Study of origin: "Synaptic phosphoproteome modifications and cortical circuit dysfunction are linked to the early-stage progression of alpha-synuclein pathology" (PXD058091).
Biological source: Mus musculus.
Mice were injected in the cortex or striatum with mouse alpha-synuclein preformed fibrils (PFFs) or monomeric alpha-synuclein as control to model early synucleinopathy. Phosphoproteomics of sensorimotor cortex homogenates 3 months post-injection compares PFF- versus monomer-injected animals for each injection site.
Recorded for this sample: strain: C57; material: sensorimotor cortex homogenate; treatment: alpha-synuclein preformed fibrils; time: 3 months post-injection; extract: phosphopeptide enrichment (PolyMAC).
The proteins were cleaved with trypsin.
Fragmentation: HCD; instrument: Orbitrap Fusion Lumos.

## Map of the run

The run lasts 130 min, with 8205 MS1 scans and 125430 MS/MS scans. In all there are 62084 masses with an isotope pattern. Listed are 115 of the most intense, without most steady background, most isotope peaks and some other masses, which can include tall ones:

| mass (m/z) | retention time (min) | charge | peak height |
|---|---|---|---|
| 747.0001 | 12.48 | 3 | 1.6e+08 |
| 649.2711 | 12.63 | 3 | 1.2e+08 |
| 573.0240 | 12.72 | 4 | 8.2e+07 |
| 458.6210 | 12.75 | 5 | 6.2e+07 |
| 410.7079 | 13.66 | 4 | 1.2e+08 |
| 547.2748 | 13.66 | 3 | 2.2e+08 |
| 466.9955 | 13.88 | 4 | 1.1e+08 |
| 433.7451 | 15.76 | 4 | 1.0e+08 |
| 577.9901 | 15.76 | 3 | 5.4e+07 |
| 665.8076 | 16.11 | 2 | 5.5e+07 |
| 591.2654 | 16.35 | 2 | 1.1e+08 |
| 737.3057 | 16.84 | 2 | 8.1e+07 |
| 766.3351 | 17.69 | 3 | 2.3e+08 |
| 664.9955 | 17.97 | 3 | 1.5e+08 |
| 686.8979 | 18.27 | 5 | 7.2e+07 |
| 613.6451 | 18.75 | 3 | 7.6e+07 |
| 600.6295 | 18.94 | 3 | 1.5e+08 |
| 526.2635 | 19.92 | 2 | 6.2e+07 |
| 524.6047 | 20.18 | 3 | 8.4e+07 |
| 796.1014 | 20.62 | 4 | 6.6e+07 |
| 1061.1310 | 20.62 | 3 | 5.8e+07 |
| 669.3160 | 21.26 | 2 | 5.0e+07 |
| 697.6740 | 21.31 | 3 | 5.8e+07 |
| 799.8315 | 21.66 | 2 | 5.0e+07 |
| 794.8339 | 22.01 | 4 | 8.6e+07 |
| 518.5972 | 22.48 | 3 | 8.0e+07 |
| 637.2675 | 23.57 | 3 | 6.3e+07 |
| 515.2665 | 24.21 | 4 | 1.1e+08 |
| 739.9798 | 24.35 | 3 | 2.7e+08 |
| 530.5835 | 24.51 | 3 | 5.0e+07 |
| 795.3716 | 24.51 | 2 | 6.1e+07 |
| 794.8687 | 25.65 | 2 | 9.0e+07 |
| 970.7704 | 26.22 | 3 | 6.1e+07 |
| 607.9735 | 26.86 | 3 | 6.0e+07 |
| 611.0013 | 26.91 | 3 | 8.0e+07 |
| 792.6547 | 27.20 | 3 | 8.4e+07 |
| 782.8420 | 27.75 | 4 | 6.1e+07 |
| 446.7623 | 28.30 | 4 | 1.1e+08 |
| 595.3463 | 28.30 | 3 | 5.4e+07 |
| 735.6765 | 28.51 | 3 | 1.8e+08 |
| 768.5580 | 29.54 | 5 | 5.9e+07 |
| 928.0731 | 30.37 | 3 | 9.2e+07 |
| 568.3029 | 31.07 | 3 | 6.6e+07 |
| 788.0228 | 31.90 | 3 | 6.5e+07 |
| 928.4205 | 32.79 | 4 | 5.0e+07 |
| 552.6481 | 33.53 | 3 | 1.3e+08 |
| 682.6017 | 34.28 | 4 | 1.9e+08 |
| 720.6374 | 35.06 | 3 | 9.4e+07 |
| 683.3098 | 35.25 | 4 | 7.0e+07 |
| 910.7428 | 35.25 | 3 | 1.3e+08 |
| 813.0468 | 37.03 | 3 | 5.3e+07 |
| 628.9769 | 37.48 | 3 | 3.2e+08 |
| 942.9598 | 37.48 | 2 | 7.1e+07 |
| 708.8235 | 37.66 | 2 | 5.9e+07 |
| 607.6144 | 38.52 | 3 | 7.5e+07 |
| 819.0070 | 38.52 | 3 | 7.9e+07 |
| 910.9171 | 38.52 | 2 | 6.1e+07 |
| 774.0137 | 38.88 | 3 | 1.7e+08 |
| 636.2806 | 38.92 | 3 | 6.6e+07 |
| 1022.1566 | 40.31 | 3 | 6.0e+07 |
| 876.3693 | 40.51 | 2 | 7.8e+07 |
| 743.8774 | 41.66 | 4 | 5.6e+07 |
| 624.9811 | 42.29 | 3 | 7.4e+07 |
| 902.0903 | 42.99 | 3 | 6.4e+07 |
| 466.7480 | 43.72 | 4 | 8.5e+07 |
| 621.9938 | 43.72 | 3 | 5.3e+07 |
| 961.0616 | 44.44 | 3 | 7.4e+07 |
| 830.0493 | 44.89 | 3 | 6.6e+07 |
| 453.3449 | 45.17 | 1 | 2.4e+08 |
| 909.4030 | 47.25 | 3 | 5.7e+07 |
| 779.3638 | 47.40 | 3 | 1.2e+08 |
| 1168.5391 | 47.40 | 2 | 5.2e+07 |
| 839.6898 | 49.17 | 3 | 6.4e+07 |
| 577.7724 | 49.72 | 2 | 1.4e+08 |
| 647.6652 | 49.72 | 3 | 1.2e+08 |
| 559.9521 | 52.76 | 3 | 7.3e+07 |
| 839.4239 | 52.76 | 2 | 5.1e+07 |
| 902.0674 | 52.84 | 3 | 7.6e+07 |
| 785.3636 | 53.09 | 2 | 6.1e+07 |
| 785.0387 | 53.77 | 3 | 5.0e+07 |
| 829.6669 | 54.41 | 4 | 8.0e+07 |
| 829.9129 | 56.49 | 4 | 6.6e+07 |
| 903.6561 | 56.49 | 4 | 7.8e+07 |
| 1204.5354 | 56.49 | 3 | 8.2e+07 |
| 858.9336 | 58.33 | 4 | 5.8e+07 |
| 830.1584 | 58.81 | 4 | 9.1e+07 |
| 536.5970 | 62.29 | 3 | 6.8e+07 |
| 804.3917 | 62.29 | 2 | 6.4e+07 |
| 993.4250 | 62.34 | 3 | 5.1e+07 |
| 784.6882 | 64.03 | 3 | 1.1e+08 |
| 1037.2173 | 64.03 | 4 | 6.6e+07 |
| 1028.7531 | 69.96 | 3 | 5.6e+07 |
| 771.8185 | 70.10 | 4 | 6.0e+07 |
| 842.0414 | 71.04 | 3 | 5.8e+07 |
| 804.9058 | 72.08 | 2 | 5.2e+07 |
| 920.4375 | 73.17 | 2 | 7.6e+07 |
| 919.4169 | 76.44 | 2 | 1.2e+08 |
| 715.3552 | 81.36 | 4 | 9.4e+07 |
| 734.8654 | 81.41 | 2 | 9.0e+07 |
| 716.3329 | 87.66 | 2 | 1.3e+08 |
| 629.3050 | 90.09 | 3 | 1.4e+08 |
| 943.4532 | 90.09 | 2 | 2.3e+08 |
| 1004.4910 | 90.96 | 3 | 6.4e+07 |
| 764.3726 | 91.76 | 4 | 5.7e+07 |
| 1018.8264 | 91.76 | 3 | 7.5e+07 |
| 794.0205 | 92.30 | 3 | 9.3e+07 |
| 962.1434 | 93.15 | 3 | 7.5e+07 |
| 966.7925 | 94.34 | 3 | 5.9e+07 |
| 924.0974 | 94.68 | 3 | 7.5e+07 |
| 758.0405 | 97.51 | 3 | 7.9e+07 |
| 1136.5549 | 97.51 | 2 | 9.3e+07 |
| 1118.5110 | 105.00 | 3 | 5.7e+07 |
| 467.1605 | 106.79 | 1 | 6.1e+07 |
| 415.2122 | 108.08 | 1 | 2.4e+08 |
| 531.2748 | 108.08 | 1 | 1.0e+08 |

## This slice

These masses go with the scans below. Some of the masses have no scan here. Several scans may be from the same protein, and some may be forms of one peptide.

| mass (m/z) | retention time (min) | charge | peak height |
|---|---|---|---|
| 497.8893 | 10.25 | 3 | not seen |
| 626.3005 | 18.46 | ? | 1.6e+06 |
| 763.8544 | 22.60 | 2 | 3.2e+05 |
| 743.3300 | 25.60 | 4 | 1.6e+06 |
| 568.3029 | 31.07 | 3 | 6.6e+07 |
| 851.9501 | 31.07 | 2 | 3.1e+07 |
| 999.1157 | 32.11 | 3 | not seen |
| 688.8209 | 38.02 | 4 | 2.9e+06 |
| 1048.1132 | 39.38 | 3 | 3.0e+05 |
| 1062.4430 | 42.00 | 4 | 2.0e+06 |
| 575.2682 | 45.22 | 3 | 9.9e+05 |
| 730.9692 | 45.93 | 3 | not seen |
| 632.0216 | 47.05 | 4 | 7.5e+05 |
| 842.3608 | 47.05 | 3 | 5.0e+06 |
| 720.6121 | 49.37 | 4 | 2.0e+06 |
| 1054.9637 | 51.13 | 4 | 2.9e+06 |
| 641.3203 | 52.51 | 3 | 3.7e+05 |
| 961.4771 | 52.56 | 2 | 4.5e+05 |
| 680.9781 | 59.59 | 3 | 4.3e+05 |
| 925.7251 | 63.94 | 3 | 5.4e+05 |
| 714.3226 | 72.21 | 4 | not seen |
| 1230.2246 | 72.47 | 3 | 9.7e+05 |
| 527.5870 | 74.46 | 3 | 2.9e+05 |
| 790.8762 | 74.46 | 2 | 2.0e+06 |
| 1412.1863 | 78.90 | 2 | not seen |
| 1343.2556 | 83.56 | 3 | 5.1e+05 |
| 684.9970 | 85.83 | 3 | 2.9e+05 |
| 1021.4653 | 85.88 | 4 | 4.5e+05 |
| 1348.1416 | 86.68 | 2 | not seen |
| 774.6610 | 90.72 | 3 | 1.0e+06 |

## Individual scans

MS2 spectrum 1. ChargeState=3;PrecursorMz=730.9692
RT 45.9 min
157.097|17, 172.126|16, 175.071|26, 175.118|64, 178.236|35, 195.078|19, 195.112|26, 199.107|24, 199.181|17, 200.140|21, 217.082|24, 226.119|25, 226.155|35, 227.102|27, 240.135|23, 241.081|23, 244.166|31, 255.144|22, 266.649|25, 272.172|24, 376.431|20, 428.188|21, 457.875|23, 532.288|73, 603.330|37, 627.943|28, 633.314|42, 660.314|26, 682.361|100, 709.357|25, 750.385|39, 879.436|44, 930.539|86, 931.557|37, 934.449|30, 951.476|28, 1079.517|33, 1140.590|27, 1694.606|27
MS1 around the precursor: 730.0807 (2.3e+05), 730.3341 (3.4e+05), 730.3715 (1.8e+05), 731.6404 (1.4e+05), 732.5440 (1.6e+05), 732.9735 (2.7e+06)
Ions assigned: 175.07 [a2], 175.12 [y1], 255.14 [y2-NH3], 266.65 [y4 2+], 272.17 [y2], 532.29 [y4], 603.33 [y5], 660.31 [y11-NH3 2+], 750.39 [y6], 879.44 [y7], 1079.52 [y9]
Leading candidate: SDGESDS(+79.97)PEKEAEFAPYPR
How sure: 50%
Alternative assignments: S(+79.97)DGESDSPEKEAEFAPYPR 20%; SDGES(+79.97)DSPEKEAEFAPYPR 20%
Positional isomers that this scan does not fully resolve.
From: Amyloid-beta A4 precursor protein-binding family A member 1 (Apba1, B2RUJ5)

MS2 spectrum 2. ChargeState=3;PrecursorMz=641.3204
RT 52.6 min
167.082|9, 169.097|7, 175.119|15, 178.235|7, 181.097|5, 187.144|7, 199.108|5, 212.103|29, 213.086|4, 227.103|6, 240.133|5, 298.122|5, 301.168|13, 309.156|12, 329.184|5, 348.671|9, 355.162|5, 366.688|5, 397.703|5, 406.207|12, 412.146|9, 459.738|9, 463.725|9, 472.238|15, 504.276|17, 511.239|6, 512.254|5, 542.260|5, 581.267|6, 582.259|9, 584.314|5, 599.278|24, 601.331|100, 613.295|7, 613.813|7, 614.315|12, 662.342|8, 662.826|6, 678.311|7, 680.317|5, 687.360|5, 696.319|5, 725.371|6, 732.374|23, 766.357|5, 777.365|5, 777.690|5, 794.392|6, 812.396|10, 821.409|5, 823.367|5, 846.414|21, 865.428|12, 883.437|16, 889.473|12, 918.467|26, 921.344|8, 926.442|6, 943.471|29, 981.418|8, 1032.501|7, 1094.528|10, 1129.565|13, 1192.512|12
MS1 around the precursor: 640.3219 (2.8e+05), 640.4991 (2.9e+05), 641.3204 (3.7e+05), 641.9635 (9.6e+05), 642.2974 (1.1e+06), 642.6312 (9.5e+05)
Ions assigned: 309.16 [internal PPN], 406.21 [internal PPPN], 412.15 [b4-NH3], 459.74 [y8 2+], 504.28 [y4-NH3], 581.27 [b6-H2O], 599.28 [b6], 613.81 [y11 2+], 662.34 [y12 2+], 821.41 [y7], 918.47 [y8], 1032.50 [y9], 1129.57 [y10]
Leading candidate: QGQDVAPPPNPGDQIFNK
How sure: 90%
Alternative assignments: none
From: Microtubule-associated protein RP/EB family member 3 (Mapre3, Q6PER3)

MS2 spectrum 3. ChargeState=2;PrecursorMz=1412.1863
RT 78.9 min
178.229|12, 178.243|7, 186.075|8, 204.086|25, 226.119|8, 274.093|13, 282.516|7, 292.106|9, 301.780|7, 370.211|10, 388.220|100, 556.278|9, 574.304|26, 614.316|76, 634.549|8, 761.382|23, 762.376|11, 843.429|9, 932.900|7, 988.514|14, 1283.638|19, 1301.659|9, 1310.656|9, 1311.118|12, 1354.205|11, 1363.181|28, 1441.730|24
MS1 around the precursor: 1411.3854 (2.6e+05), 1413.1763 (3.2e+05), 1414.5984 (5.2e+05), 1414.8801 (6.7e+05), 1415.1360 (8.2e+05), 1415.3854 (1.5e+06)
Ions assigned: 370.21 [y4-H2O], 388.22 [y4], 574.30 [b6], 614.32 [y6], 761.38 [y7], 843.43 [b9], 988.51 [y9], 1283.64 [b15-H3PO4], 1441.73 [y13]
Leading candidate: KAVGSMPTAGSAGS(+79.97)VPENLNLFPEPGSK with an M+1 precursor
How sure: 45%
Alternative assignments: KAVGSMPTAGS(+79.97)AGSVPENLNLFPEPGSK with an M+1 precursor 35%; KAVGSMPT(+79.97)AGSAGSVPENLNLFPEPGSK with an M+1 precursor 5%
Positional isomers that this scan does not fully resolve.
From: Stromal membrane-associated protein 2 (Smap2, Q7TN29)

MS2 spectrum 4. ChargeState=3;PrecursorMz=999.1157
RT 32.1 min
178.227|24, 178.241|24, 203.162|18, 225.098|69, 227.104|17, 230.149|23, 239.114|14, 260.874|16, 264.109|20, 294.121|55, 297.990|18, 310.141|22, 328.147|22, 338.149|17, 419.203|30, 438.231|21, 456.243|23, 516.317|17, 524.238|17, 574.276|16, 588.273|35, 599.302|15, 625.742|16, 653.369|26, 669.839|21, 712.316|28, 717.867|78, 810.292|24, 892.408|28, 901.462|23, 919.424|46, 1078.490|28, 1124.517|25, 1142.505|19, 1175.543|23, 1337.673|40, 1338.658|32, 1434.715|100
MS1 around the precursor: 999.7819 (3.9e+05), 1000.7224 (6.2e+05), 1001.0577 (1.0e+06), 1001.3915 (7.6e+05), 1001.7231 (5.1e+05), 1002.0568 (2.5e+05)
Ions assigned: 225.10 [b2], 294.12 [b3-H3PO4], 456.24 [internal PETK], 516.32 [y4], 653.37 [y5], 717.87 [y12 2+], 810.29 [b7-H3PO4], 1337.67 [y11], 1434.72 [y12]
Leading candidate: SHS(+79.97)PTHT(+79.97)PTPETKPPTEDELHQQIK
How sure: 50%
Alternative assignments: SHS(+79.97)PTHTPT(+79.97)PETKPPTEDELHQQIK 20%; SHS(+79.97)PT(+79.97)HTPTPETKPPTEDELHQQIK 10%; SHS(+79.97)PTHTPTPET(+79.97)KPPTEDELHQQIK 5%; something else 15%
Positional isomers that this scan does not fully resolve.
From: Regulator of G-protein signaling 7 (Rgs7, O54829)

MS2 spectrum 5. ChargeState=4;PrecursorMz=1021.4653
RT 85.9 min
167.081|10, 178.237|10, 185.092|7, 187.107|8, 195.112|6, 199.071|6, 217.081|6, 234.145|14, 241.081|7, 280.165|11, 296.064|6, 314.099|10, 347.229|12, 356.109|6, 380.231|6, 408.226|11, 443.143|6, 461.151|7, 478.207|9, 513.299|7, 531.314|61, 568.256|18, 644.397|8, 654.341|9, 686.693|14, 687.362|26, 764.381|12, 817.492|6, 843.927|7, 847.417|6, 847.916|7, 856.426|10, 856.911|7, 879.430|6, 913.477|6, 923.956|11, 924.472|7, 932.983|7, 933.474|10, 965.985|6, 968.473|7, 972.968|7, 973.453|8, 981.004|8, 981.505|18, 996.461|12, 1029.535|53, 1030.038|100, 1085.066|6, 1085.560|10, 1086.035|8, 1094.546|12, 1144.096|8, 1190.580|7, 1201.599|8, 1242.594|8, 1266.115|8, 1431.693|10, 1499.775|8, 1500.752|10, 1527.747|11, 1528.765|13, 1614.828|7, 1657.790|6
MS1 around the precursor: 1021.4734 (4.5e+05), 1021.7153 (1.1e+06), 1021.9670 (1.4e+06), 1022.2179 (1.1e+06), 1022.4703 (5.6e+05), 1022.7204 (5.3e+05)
Ions assigned: 234.15 [y2], 296.06 [b3], 347.23 [y3], 408.23 [b5-H3PO4], 461.15 [internal DSEE], 513.30 [y5-H2O], 531.31 [y5], 568.26 [b6-H3PO4], 644.40 [y6], 654.34 [y17 3+], 686.69 [y18 3+], 981.00 [y17 2+], 981.51 [y17 2+ isotope], 996.46 [b10-H3PO4], 1029.54 [y18 2+], 1030.04 [y18 2+ isotope]
Leading candidate: AGS(+79.97)PLC(+57.02)NSNLQDSEEDVEPPSYHLFREDATLPSLSK
How sure: 85%
Alternative assignments: something else 15%
From: Rho GTPase-activating protein 35 (Arhgap35, Q91YM2)

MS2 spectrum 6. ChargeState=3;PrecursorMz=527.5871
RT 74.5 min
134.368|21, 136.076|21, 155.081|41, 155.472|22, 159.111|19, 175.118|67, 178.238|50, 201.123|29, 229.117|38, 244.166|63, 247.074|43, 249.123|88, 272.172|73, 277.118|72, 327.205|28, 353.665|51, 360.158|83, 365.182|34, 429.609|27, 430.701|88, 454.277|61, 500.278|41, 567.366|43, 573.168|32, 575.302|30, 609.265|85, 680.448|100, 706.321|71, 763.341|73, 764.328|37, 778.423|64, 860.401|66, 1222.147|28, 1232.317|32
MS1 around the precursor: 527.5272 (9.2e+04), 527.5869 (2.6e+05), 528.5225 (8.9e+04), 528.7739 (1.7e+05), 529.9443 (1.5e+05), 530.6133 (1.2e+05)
Ions assigned: 201.12 [a2], 229.12 [b2], 244.17 [y2], 327.21 [y3-H3PO4], 353.67 [y6 2+], 360.16 [b3], 430.70 [y8 2+], 609.27 [y5], 706.32 [y6], 763.34 [y7], 860.40 [y8]
Leading candidate: IDMIFTPGPPST(+79.97)PK
How sure: 95%
Alternative assignments: none
From: Potassium voltage-gated channel subfamily KQT member 3 (Kcnq3, Q8K3F6)

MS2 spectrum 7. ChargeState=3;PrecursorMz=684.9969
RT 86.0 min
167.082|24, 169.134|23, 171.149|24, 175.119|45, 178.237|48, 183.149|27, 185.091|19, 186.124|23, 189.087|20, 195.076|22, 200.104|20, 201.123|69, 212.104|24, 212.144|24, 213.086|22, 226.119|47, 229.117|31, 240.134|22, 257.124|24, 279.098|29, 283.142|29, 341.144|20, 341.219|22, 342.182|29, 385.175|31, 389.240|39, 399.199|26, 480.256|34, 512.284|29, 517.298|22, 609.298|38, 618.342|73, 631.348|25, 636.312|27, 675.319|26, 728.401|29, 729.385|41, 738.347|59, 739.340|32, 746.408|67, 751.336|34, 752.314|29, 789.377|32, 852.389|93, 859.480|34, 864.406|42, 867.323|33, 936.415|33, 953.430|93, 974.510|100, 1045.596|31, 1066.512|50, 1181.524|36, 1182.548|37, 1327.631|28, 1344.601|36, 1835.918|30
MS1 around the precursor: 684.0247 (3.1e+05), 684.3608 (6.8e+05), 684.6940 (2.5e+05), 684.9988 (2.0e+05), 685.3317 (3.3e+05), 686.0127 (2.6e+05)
Ions assigned: 385.18 [b4], 389.24 [y3], 517.30 [y4], 618.34 [y5], 728.40 [y6-H2O], 729.39 [y6-NH3], 746.41 [y6], 859.48 [y7], 867.32 [b8], 974.51 [y8]
Leading candidate: GPETSS(+79.97)LDLVDIQTQLEK
How sure: 35%
Alternative assignments: GPETS(+79.97)SLDLVDIQTQLEK 35%; GPET(+79.97)SSLDLVDIQTQLEK 15%
Positional isomers that this scan does not fully resolve.
From: PEX5-related protein (Pex5l, D3YYH0)

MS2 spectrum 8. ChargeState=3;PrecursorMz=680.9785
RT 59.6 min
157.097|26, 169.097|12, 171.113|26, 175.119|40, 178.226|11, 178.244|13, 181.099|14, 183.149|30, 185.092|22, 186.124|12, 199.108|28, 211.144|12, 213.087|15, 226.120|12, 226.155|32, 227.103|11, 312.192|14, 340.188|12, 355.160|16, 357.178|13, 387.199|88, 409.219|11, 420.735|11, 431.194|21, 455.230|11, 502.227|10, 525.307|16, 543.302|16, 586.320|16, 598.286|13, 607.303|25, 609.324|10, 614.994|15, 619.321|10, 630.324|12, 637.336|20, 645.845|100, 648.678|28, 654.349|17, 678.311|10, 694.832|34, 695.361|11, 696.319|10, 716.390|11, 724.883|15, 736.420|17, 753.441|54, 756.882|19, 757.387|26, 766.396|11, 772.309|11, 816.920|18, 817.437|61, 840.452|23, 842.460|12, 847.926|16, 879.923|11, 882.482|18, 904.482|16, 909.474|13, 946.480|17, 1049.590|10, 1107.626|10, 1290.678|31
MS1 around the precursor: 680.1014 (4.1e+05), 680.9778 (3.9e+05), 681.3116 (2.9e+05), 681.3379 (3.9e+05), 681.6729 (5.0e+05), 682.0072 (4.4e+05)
Ions assigned: 157.10 [a2], 175.12 [y1], 185.09 [b2], 340.19 [internal EPI], 409.22 [y6 2+], 431.19 [b4-H3PO4], 543.30 [y4-CH4SO], 586.32 [y9 2+], 607.30 [y4], 696.32 [internal PDEPKE], 724.88 [y12-CH4SO 2+], 753.44 [y6-CH4SO], 756.88 [y12 2+], 757.39 [y12 2+ isotope], 772.31 [b7-H3PO4], 817.44 [y6], 879.92 [y14-H3PO4 2+], 882.48 [y7-CH4SO], 946.48 [y7], 1107.63 [y9-CH4SO]
Leading candidate: SPYT(+79.97)PDEPKEPIWVM(+15.99)R
How sure: 90%
Alternative assignments: none
From: Amyloid-beta A4 precursor protein-binding family A member 1 (Apba1, B2RUJ5)

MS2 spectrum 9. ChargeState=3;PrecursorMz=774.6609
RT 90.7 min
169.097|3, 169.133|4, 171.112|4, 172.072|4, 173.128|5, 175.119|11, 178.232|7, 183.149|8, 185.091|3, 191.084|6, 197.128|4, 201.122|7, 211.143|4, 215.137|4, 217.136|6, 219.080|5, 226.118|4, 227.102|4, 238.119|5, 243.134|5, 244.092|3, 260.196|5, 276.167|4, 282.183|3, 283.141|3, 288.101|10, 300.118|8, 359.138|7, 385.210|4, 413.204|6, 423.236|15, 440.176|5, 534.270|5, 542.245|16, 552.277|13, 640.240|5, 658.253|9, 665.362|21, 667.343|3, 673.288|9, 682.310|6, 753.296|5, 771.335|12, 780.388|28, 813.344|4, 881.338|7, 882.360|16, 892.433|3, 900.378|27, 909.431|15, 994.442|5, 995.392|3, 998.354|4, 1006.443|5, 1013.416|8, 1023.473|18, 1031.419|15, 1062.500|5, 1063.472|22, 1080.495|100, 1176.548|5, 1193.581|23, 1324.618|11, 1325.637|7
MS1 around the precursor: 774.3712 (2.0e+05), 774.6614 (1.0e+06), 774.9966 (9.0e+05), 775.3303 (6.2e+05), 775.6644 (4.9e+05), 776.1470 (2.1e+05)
Ions assigned: 169.10 [internal AP], 171.11 [internal IG], 172.07 [internal GN], 175.12 [y1], 185.09 [internal PS], 191.08 [a2], 215.14 [internal LE-CO], 219.08 [b2], 243.13 [internal LE], 244.09 [internal NE], 276.17 [y2], 288.10 [b3-H3PO4], 300.12 [internal PSD], 359.14 [b4-H3PO4], 413.20 [internal PSDL], 423.24 [y3], 534.27 [y4-H2O], 542.25 [internal PSDLE], 552.28 [y4], 658.25 [b7-H3PO4], 665.36 [y5], 673.29 [internal PSDLEM], 771.34 [b8-H3PO4], 780.39 [y6], 900.38 [b9-H3PO4], 909.43 [y7], 998.35 [b9], 1006.44 [y8-NH3], 1023.47 [y8], 1031.42 [b10-H3PO4], 1063.47 [y9-NH3], 1080.50 [y9], 1176.55 [y10-NH3], 1193.58 [y10], 1324.62 [y11]
Leading candidate: SMS(+79.97)APSDLEMIGNEDLEFTR
How sure: 60%
Alternative assignments: SMSAPS(+79.97)DLEMIGNEDLEFTR 35%
Positional isomers that this scan does not fully resolve.
From: HECT domain E3 ubiquitin protein ligase 4 (Hectd4, E9Q2E4)

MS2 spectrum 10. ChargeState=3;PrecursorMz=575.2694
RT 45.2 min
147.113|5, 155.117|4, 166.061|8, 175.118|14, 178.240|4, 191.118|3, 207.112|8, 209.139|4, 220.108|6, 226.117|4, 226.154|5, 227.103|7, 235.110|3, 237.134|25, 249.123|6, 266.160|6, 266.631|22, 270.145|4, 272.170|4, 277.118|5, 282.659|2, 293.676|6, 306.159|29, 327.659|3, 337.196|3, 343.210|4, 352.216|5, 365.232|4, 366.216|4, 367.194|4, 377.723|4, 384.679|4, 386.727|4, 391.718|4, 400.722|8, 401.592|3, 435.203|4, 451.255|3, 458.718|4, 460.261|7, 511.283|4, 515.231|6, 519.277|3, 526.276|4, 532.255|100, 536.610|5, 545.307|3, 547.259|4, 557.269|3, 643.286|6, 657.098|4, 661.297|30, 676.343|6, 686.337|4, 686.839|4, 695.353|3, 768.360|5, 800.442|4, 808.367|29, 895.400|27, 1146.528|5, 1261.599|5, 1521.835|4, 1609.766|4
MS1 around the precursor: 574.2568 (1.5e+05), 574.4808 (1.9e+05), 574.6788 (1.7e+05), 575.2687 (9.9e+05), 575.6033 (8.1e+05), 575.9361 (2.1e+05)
Ions assigned: 175.12 [y1], 207.11 [internal SF-CO], 209.14 [a2], 226.15 [internal KP], 227.10 [internal EP], 235.11 [internal SF], 237.13 [b2], 249.12 [internal FE-CO], 266.16 [internal HK], 266.63 [y4 2+], 277.12 [internal FE], 306.16 [y2], 365.23 [b3], 366.22 [b7-H3PO4 2+], 435.20 [y3], 458.72 [b8 2+], 515.23 [y4-NH3], 532.26 [y4], 643.29 [y5-H2O], 661.30 [y5], 808.37 [y6], 895.40 [y7], 1261.60 [y11-H3PO4]
Leading candidate: VHKPS(+79.97)SLSFEPEMR
How sure: 55%
Alternative assignments: VHKPSS(+79.97)LSFEPEMR 45%
Positional isomers that this scan does not fully resolve.
From: WD repeat and FYVE domain-containing protein 3 (Wdfy3, Q6VNB8)

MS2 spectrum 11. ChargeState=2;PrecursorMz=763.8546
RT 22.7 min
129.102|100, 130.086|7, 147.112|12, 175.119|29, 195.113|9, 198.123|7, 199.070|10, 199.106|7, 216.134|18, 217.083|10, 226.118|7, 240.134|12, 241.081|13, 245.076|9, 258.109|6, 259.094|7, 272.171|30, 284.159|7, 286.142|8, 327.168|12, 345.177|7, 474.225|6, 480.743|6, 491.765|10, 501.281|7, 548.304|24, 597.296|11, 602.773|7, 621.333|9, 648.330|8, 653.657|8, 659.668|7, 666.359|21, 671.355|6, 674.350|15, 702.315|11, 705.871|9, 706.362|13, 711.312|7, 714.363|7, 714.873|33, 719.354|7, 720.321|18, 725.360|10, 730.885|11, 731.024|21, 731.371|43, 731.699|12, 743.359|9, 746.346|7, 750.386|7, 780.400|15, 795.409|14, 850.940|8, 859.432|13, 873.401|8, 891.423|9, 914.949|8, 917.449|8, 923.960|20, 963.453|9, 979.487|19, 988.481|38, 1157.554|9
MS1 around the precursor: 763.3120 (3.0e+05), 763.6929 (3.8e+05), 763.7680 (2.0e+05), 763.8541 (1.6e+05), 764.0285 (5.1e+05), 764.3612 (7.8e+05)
Ions assigned: none
Leading candidate: no confident match

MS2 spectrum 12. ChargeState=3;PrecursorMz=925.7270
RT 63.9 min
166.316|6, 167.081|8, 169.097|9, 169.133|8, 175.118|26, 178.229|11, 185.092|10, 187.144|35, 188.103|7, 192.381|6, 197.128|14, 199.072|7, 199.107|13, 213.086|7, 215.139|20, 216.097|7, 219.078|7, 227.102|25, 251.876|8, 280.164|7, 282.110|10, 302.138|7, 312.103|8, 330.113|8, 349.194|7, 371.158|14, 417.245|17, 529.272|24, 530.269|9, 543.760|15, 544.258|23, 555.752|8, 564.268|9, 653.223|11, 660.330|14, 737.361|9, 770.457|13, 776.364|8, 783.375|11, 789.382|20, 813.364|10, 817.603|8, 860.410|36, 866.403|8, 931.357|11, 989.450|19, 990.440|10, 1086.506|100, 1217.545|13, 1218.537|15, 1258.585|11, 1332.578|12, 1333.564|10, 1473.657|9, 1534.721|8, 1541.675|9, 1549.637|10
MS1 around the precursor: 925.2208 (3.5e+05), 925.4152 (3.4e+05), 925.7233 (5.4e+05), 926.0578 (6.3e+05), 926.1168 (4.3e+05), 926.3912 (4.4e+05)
Ions assigned: 175.12 [y1], 188.10 [a2], 199.07 [b2-NH3], 216.10 [b2], 330.11 [b3-NH3], 417.25 [y3], 543.76 [y9 2+], 660.33 [y5], 789.38 [y6], 860.41 [y7], 866.40 [y15 2+], 989.45 [y8], 1086.51 [y9], 1217.55 [y10], 1332.58 [y11]
Leading candidate: QSMSS(+79.97)QSLDKAAEDMPEAEQDLER
How sure: 35%
Alternative assignments: QSMSSQS(+79.97)LDKAAEDMPEAEQDLER 30%; QSMS(+79.97)SQSLDKAAEDMPEAEQDLER 25%
Positional isomers that this scan does not fully resolve.
From: Amyloid-beta A4 precursor protein-binding family A member 1 (Apba1, B2RUJ5)

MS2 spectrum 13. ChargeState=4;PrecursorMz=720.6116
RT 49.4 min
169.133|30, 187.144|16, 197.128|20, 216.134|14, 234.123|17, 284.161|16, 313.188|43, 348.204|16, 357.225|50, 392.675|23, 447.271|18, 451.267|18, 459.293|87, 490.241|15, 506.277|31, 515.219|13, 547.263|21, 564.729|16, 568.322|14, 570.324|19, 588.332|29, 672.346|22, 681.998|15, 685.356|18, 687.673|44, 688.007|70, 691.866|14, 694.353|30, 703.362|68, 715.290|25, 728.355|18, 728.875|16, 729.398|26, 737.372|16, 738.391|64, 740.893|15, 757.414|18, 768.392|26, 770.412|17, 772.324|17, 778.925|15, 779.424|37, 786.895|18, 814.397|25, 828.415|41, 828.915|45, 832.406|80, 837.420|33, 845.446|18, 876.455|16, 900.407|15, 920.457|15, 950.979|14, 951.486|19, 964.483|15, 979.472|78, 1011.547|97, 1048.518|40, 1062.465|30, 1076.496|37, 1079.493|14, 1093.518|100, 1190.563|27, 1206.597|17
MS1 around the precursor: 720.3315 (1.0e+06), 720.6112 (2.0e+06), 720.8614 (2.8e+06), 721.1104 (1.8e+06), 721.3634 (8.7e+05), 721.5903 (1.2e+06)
Ions assigned: 169.13 [internal PV-CO], 197.13 [internal PV], 216.13 [internal SK], 284.16 [internal PVS], 313.19 [internal PSK], 357.23 [b3], 459.29 [y4], 490.24 [y8 2+], 547.26 [y9 2+], 568.32 [b5], 570.32 [y5-H2O], 588.33 [y5], 685.36 [y6-H2O], 703.36 [y6], 728.36 [b13-H2O 2+], 738.39 [b7-H3PO4], 786.90 [b14 2+], 814.40 [y7-H2O], 828.42 [b15-H2O 2+], 828.92 [b15-NH3 2+], 832.41 [y7], 837.42 [b15 2+], 845.45 [y15 2+], 950.98 [b17 2+], 951.49 [b17 2+ isotope], 964.48 [b9-H3PO4], 979.47 [y8], 1062.47 [b9], 1076.50 [y9-NH3], 1093.52 [y9], 1190.56 [b10], 1206.60 [y10]
Leading candidate: VTRPNTS(+79.97)PEKPVSVTINFEDEPSKK
How sure: 60%
Alternative assignments: VTRPNT(+79.97)SPEKPVSVTINFEDEPSKK 40%
Positional isomers that this scan does not fully resolve.
From: Sodium bicarbonate cotransporter 3 (Slc4a7, Q8BTY2)

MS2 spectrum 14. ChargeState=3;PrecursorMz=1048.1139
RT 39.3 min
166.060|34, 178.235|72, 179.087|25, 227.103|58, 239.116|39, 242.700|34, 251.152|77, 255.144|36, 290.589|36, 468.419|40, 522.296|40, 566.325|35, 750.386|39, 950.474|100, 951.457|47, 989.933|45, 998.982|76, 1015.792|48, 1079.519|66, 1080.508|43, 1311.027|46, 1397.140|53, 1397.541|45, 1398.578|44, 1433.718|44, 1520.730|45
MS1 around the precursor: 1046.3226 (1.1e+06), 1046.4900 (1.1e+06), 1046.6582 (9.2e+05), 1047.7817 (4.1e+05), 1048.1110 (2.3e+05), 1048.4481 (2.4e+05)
Ions assigned: 251.15 [b2], 255.14 [y2-NH3], 750.39 [y6], 950.47 [y8], 951.46 [b7], 1079.52 [y9], 1433.72 [y12]
Leading candidate: LHHYDERSDGESDS(+79.97)PEKEAEFAPYPR with an M+1 precursor
How sure: 35%
Alternative assignments: LHHYDERS(+79.97)DGESDSPEKEAEFAPYPR with an M+1 precursor 10%; LHHYDERSDGES(+79.97)DSPEKEAEFAPYPR with an M+1 precursor 10%; something else 45%
Positional isomers that this scan does not fully resolve.
From: Amyloid-beta A4 precursor protein-binding family A member 1 (Apba1, B2RUJ5), if the peptide is right

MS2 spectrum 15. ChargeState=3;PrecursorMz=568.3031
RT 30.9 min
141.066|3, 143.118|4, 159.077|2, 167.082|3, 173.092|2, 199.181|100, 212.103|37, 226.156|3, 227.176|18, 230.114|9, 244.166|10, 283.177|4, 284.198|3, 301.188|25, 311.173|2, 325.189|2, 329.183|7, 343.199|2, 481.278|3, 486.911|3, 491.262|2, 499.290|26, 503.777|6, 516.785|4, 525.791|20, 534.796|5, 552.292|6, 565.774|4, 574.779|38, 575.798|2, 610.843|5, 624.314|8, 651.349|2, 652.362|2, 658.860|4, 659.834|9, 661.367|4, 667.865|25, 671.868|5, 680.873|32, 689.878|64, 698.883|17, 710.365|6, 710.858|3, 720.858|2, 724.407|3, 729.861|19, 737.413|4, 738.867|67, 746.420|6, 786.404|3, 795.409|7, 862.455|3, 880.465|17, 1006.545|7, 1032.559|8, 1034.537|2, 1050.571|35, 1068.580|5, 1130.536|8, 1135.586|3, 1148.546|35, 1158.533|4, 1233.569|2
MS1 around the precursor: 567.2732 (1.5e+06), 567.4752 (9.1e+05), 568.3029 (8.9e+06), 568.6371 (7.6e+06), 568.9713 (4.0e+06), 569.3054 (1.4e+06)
Ions assigned: 141.07 [internal GT-H2O], 159.08 [internal GT], 173.09 [internal TA], 199.18 [a2], 212.10 [internal GTA-H2O], 226.16 [y2-H2O], 227.18 [b2], 230.11 [internal GTA], 244.17 [y2], 283.18 [y3-H2O], 284.20 [b3], 301.19 [y3], 325.19 [internal VPQ], 329.18 [internal GTAV], 343.20 [internal IGTA], 481.28 [y5-H2O], 499.29 [y5], 525.79 [y10-H3PO4 2+], 565.77 [y10-H2O 2+], 574.78 [y10 2+], 610.84 [y12-H3PO4 2+], 624.31 [y11 2+], 659.83 [y12 2+], 661.37 [y13-H3PO4 2+], 689.88 [y14-H3PO4 2+], 729.86 [y14-H2O 2+], 738.87 [y14 2+], 746.42 [y15-H3PO4 2+], 786.40 [y15-H2O 2+], 795.41 [y15 2+], 1050.57 [y10-H3PO4], 1130.54 [y10-H2O], 1148.55 [y10]
Leading candidate: LIGTAVPQRTS(+79.97)PTGPK
How sure: 90%
Alternative assignments: LIGTAVPQRT(+79.97)SPTGPK 10%
Positional isomers that this scan does not fully resolve.
From: Microtubule-associated protein RP/EB family member 3 (Mapre3, Q6PER3)

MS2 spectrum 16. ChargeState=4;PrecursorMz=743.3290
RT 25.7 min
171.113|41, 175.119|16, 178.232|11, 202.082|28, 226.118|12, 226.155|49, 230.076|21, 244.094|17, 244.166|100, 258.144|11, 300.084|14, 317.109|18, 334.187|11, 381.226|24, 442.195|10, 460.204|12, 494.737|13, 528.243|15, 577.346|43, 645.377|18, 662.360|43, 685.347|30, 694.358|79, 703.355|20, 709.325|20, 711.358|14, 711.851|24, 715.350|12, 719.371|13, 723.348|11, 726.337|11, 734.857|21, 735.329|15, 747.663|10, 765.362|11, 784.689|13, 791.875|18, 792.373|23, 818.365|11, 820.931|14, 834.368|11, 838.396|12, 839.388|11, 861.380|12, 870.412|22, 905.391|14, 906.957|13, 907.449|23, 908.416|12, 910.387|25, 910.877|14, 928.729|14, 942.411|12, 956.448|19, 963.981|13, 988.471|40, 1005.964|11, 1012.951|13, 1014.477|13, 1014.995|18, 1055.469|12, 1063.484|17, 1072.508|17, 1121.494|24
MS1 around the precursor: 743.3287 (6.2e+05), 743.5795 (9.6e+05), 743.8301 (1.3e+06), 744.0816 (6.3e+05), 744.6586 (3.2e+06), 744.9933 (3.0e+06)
Ions assigned: 171.11 [b2], 226.16 [y2-H2O], 230.08 [internal GDG], 244.17 [y2], 258.14 [b3], 317.11 [internal SND], 334.19 [internal PVH], 381.23 [y3], 528.24 [y13 3+], 577.35 [y5], 709.33 [y19 3+], 723.35 [y12 2+], 726.34 [y6-H2O], 747.66 [y20 3+], 791.88 [y13 2+], 792.37 [y13 2+ isotope], 820.93 [y15-H3PO4 2+], 906.96 [y17-H3PO4 2+], 963.98 [y18-H3PO4 2+], 1012.95 [y18 2+], 1063.48 [y19 2+]
Leading candidate: AVSNDNEDTNGDGVHEITSRDS(+79.97)PVHPK
How sure: 80%
Alternative assignments: AVSNDNEDTNGDGVHEITS(+79.97)RDSPVHPK 5%; something else 15%
Positional isomers that this scan does not fully resolve.
From: Jouberin (Ahi1, Q8K3E5)

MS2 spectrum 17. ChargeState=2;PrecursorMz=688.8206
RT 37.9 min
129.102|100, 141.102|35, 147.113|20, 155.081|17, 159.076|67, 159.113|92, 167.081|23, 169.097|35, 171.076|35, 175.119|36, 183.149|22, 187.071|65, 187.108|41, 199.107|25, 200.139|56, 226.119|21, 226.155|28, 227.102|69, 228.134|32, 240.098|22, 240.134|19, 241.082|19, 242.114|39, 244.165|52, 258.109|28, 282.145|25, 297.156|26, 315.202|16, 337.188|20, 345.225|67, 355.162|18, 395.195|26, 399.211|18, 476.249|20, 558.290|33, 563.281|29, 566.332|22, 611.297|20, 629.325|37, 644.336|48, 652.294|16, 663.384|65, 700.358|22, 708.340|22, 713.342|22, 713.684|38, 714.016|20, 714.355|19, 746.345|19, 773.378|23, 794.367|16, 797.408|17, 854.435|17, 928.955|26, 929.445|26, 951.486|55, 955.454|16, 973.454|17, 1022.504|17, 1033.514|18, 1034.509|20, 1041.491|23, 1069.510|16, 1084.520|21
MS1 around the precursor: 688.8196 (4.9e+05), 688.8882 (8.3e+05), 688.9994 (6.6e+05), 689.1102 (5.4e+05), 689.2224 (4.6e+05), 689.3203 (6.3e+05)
Ions assigned: 129.10 [y1-H2O], 147.11 [y1], 200.14 [a2], 228.13 [b2], 297.16 [b3-H3PO4], 315.20 [y3], 566.33 [y6], 663.38 [y7]
Leading candidate: NLS(+79.97)MTSPPPGPAK
How sure: 45%
Alternative assignments: NLSMTS(+79.97)PPPGPAK 30%; NLSMT(+79.97)SPPPGPAK 10%
Positional isomers that this scan does not fully resolve.
From: Jouberin (Ahi1, Q8K3E5)

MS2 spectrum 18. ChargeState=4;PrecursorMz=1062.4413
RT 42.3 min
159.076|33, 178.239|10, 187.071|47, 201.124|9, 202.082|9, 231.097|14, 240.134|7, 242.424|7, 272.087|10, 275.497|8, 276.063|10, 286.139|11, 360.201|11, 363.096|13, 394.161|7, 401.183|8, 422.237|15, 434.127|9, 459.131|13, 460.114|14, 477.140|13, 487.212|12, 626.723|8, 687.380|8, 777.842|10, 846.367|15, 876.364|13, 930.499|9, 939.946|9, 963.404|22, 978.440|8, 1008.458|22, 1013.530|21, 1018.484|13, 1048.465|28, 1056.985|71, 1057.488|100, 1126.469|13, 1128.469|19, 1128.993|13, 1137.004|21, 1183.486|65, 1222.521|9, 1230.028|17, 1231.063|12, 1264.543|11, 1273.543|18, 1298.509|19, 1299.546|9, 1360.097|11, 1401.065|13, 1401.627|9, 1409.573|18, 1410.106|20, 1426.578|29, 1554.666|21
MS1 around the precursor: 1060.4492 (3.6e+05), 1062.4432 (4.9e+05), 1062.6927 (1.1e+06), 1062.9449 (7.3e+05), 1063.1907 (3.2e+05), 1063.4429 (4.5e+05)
Ions assigned: 159.08 [a2], 187.07 [b2], 202.08 [internal NS], 231.10 [internal TE], 276.06 [internal C(+57.02)D], 286.14 [b3], 360.20 [y3], 363.10 [internal SC(+57.02)D], 394.16 [internal TEY], 422.24 [internal PPNL], 477.14 [internal NSC(+57.02)D], 487.21 [b5], 777.84 [y13 2+], 846.37 [y14 2+], 876.36 [y7], 963.40 [y8], 1008.46 [y17 2+], 1048.47 [y18-NH3 2+], 1056.99 [y18 2+], 1057.49 [y18 2+ isotope], 1126.47 [y9], 1128.47 [y19-NH3 2+], 1137.00 [y19 2+], 1183.49 [y10], 1230.03 [y21 2+], 1264.54 [y22-H2O 2+], 1273.54 [y22 2+], 1298.51 [y11], 1410.11 [y25 2+], 1426.58 [y12], 1554.67 [y13]
Leading candidate: DAVNSC(+57.02)DITEYC(+57.02)TGDSGQ(+0.98)C(+57.02)PPNLHKQDGYSC(+57.02)NQNQGR
How sure: 75%
Alternative assignments: DAVNSC(+57.02)DITEYC(+57.02)TGDSGQC(+57.02)PPNLHKQDGYSC(+57.02)NQNQGR with an M+1 precursor 20%
Either deamidation, or the instrument picked a heavier isotope.
From: Disintegrin and metalloproteinase domain-containing protein 23 (Adam23, Q9R1V7)

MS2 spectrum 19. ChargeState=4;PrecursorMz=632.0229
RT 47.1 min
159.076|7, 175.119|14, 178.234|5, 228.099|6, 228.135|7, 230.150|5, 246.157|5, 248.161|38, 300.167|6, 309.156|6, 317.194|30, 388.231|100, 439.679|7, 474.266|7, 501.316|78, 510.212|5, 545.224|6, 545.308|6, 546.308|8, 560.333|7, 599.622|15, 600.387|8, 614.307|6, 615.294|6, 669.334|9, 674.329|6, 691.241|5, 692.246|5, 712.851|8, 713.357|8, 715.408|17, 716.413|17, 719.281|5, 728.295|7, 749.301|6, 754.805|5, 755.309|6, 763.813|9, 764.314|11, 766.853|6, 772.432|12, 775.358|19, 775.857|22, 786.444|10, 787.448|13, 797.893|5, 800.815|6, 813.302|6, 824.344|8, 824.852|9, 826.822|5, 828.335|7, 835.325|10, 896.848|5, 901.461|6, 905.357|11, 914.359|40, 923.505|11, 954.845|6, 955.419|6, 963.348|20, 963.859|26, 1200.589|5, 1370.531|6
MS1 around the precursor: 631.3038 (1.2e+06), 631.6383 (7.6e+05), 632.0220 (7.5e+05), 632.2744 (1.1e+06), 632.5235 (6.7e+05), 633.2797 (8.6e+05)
Ions assigned: 159.08 [b2], 175.12 [y1], 228.10 [b3-H2O], 246.16 [y2], 300.17 [y3-NH3], 317.19 [y3], 388.23 [y4], 501.32 [y5], 510.21 [b10 2+], 545.22 [b6-H2O], 600.39 [y6], 715.41 [y7], 728.30 [b14-H3PO4 2+], 763.81 [b15-H3PO4 2+], 764.31 [b15-H3PO4 2+ isotope], 772.43 [y8], 828.34 [b16-H3PO4 2+], 914.36 [b18-H3PO4 2+], 963.35 [b18 2+]
Leading candidate: SASTESGFHN(+0.98)HTDT(+79.97)AEGDVLAAAR
How sure: 90%
Alternative assignments: none
From: Amyloid-beta A4 precursor protein-binding family A member 1 (Apba1, B2RUJ5)

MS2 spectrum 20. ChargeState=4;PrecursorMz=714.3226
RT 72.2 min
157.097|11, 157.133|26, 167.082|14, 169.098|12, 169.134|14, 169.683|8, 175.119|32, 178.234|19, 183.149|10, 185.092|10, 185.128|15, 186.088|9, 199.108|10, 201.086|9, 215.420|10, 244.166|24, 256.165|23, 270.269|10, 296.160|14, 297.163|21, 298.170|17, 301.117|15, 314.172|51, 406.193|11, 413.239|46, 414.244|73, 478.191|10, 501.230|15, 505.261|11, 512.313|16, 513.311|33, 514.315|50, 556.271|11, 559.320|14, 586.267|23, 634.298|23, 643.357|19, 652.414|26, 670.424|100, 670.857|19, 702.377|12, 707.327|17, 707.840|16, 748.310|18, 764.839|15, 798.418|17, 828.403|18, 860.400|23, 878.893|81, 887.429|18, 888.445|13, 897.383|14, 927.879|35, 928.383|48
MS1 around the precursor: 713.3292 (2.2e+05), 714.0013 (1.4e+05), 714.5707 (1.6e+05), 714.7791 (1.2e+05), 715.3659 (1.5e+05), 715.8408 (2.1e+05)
Ions assigned: 157.13 [a2], 175.12 [y1], 185.13 [b2], 256.17 [b3], 301.12 [internal GQD], 406.19 [y3], 505.26 [y4], 634.30 [y5], 707.33 [y12-H3PO4 2+], 764.84 [y13-H3PO4 2+], 860.40 [y7], 878.89 [y15-H3PO4 2+], 887.43 [b9], 927.88 [y15 2+], 928.38 [y15 2+ isotope]
Leading candidate: AIAMSLGQDIPMDQRAES(+79.97)PEEVAC(+57.02)R
How sure: 90%
Alternative assignments: none
From: E3 ubiquitin-protein ligase HUWE1 (Huwe1, Q7TMY8)

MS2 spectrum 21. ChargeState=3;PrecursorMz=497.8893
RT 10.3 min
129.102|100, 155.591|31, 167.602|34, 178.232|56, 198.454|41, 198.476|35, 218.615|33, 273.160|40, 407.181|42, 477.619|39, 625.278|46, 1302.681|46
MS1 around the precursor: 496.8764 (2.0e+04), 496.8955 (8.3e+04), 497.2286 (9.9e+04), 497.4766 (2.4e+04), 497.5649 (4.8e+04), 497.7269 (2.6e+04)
Ions assigned: none
Leading candidate: not identified

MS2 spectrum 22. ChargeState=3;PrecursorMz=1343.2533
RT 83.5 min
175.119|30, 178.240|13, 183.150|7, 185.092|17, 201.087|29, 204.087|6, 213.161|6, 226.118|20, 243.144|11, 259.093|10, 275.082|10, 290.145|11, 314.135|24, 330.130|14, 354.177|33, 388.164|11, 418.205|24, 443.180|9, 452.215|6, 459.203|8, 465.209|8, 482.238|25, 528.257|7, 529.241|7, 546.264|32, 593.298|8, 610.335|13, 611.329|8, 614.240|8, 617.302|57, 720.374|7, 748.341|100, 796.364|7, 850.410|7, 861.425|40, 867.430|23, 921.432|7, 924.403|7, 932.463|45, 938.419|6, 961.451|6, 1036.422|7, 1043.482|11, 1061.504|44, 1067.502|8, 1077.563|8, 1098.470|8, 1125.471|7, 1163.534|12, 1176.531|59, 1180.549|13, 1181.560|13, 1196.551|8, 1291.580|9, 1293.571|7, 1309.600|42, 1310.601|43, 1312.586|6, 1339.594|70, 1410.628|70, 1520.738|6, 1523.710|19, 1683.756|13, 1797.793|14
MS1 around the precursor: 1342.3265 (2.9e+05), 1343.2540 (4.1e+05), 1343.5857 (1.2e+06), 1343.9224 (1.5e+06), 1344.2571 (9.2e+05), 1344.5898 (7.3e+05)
Ions assigned: 175.12 [y1], 185.09 [b2], 201.09 [internal AE], 226.12 [internal PQ], 259.09 [internal EE], 275.08 [internal NC(+57.02)], 290.15 [y2], 314.14 [b3], 330.13 [internal AEE], 354.18 [internal PQQ], 388.16 [internal NC(+57.02)L], 418.21 [y3], 443.18 [b4], 459.20 [internal NC(+57.02)LA], 482.24 [internal PQQQ], 528.26 [y4-H2O], 529.24 [y4-NH3], 546.26 [y4], 610.34 [internal PQQQK], 617.30 [y5], 748.34 [y6], 861.43 [y7], 924.40 [b8], 932.46 [y8], 1061.50 [y9], 1125.47 [y19 2+], 1163.53 [b10-NH3], 1176.53 [y10], 1180.55 [b10], 1181.56 [b10 isotope], 1291.58 [b11-H2O], 1309.60 [b11], 1310.60 [parent-H3PO4 3+], 1339.59 [y11], 1410.63 [y12], 1523.71 [y13], 1683.76 [y14], 1797.79 [y15]
Leading candidate: (+42.01)-AAEEPQQQKQEPLGSDS(+79.97)EGVNC(+57.02)LAYDEAIMAQQDR
How sure: 55%
Alternative assignments: (+42.01)-AAEEPQQQKQEPLGS(+79.97)DSEGVNC(+57.02)LAYDEAIMAQQDR 45%
Positional isomers that this scan does not fully resolve.
From: Ubiquitin thioesterase OTUB1 (Otub1, Q7TQI3)

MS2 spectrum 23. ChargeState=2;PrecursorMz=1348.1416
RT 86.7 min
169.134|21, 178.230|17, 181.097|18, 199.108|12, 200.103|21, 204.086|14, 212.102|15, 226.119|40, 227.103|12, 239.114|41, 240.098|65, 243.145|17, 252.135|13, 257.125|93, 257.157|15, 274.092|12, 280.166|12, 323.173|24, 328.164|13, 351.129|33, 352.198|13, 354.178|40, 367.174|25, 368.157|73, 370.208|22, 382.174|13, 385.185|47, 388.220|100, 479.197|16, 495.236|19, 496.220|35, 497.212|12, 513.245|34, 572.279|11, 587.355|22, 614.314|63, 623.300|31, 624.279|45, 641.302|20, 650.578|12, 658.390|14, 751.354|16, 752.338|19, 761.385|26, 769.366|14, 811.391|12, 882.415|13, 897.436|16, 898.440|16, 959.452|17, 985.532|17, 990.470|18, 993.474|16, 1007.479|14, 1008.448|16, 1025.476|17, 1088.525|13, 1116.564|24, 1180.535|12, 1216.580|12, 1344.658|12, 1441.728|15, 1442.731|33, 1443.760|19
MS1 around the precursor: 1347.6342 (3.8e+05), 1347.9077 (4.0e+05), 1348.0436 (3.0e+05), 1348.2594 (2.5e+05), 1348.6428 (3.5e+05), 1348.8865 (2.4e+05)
Ions assigned: 370.21 [y4-H2O], 388.22 [y4], 614.31 [y6], 761.39 [y7], 990.47 [y19 2+], 1344.66 [y12], 1441.73 [y13], 1442.73 [y13 isotope]
Leading candidate: AVGSMPTAGSAGS(+79.97)VPENLNLFPEPGSK with an M+1 precursor
How sure: 20%
Alternative assignments: AVGS(+79.97)MPTAGSAGSVPENLNLFPEPGSK with an M+1 precursor 20%; AVGSMPTAGS(+79.97)AGSVPENLNLFPEPGSK with an M+1 precursor 10%; something else 50%
Positional isomers that this scan does not fully resolve.
From: Stromal membrane-associated protein 2 (Smap2, Q7TN29), if the peptide is right

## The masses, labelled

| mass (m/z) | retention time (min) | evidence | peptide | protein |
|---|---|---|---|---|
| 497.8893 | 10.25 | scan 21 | not assigned | - |
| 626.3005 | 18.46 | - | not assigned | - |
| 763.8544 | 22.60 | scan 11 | not assigned | - |
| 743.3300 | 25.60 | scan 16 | AVSNDNEDTNGDGVHEITSRDS(+79.97)PVHPK (site uncertain) | Ahi1 |
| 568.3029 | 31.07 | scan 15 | LIGTAVPQRTS(+79.97)PTGPK (site uncertain) | Mapre3 |
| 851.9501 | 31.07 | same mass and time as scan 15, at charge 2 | LIGTAVPQRTS(+79.97)PTGPK (site uncertain) | Mapre3 |
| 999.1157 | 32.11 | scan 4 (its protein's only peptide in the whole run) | SHS(+79.97)PTHT(+79.97)PTPETKPPTEDELHQQIK (site uncertain) | Rgs7 (rests on one peptide) |
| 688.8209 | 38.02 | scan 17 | NLS(+79.97)MTSPPPGPAK (site uncertain) | Ahi1 |
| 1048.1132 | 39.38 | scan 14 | LHHYDERSDGESDS(+79.97)PEKEAEFAPYPR with an M+1 precursor (only a guess) | Apba1, if the peptide is right |
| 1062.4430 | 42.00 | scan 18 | DAVNSC(+57.02)DITEYC(+57.02)TGDSGQ(+0.98)C(+57.02)PPNLHKQDGYSC(+57.02)NQNQGR (uncertain) | Adam23 |
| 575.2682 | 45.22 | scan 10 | VHKPS(+79.97)SLSFEPEMR (site uncertain) | Wdfy3 |
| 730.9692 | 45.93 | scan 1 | SDGESDS(+79.97)PEKEAEFAPYPR (site uncertain) | Apba1 |
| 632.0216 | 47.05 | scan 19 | SASTESGFHN(+0.98)HTDT(+79.97)AEGDVLAAAR | Apba1 |
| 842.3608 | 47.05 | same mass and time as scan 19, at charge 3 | SASTESGFHN(+0.98)HTDT(+79.97)AEGDVLAAAR | Apba1 |
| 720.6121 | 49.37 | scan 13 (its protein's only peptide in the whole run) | VTRPNTS(+79.97)PEKPVSVTINFEDEPSKK (site uncertain) | Slc4a7 (rests on one peptide) |
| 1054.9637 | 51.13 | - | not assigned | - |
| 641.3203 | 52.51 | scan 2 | QGQDVAPPPNPGDQIFNK | Mapre3 |
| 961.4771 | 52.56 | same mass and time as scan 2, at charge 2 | QGQDVAPPPNPGDQIFNK | Mapre3 |
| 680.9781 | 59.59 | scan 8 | SPYT(+79.97)PDEPKEPIWVM(+15.99)R | Apba1 |
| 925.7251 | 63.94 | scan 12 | QSMSS(+79.97)QSLDKAAEDMPEAEQDLER (site uncertain) | Apba1 |
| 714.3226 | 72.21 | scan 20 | AIAMSLGQDIPMDQRAES(+79.97)PEEVAC(+57.02)R | Huwe1 |
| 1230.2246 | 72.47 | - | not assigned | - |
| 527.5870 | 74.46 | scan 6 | IDMIFTPGPPST(+79.97)PK | Kcnq3 |
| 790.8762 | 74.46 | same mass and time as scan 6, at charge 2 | IDMIFTPGPPST(+79.97)PK | Kcnq3 |
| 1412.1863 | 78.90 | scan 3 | KAVGSMPTAGSAGS(+79.97)VPENLNLFPEPGSK with an M+1 precursor (site uncertain) | Smap2 |
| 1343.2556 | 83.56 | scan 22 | (+42.01)-AAEEPQQQKQEPLGSDS(+79.97)EGVNC(+57.02)LAYDEAIMAQQDR (site uncertain) | Otub1 |
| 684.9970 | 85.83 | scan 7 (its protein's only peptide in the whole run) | GPETSS(+79.97)LDLVDIQTQLEK (site uncertain) | Pex5l (rests on one peptide) |
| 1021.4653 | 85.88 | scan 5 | AGS(+79.97)PLC(+57.02)NSNLQDSEEDVEPPSYHLFREDATLPSLSK | Arhgap35 |
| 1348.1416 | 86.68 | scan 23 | AVGSMPTAGSAGS(+79.97)VPENLNLFPEPGSK with an M+1 precursor (only a guess) | Smap2, if the peptide is right |
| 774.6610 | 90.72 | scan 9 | SMS(+79.97)APSDLEMIGNEDLEFTR (site uncertain) | Hectd4 |

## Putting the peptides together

- Scans 1, 8, 12 and 19: 4 peptides of Amyloid-beta A4 precursor protein-binding family A member 1 (Apba1, B2RUJ5). These scans cover residues 82-105, 246-264, 283-306 and 372-387 of its 842 residues. Scan 14 may belong here too.
- Scans 2 and 15: 2 peptides of Microtubule-associated protein RP/EB family member 3 (Mapre3, Q6PER3). These scans cover residues 131-148 and 152-167 of its 281 residues.
- Scans 16 and 17: 2 peptides of Jouberin (Ahi1, Q8K3E5). These scans cover residues 160-186 and 851-863 of its 1047 residues.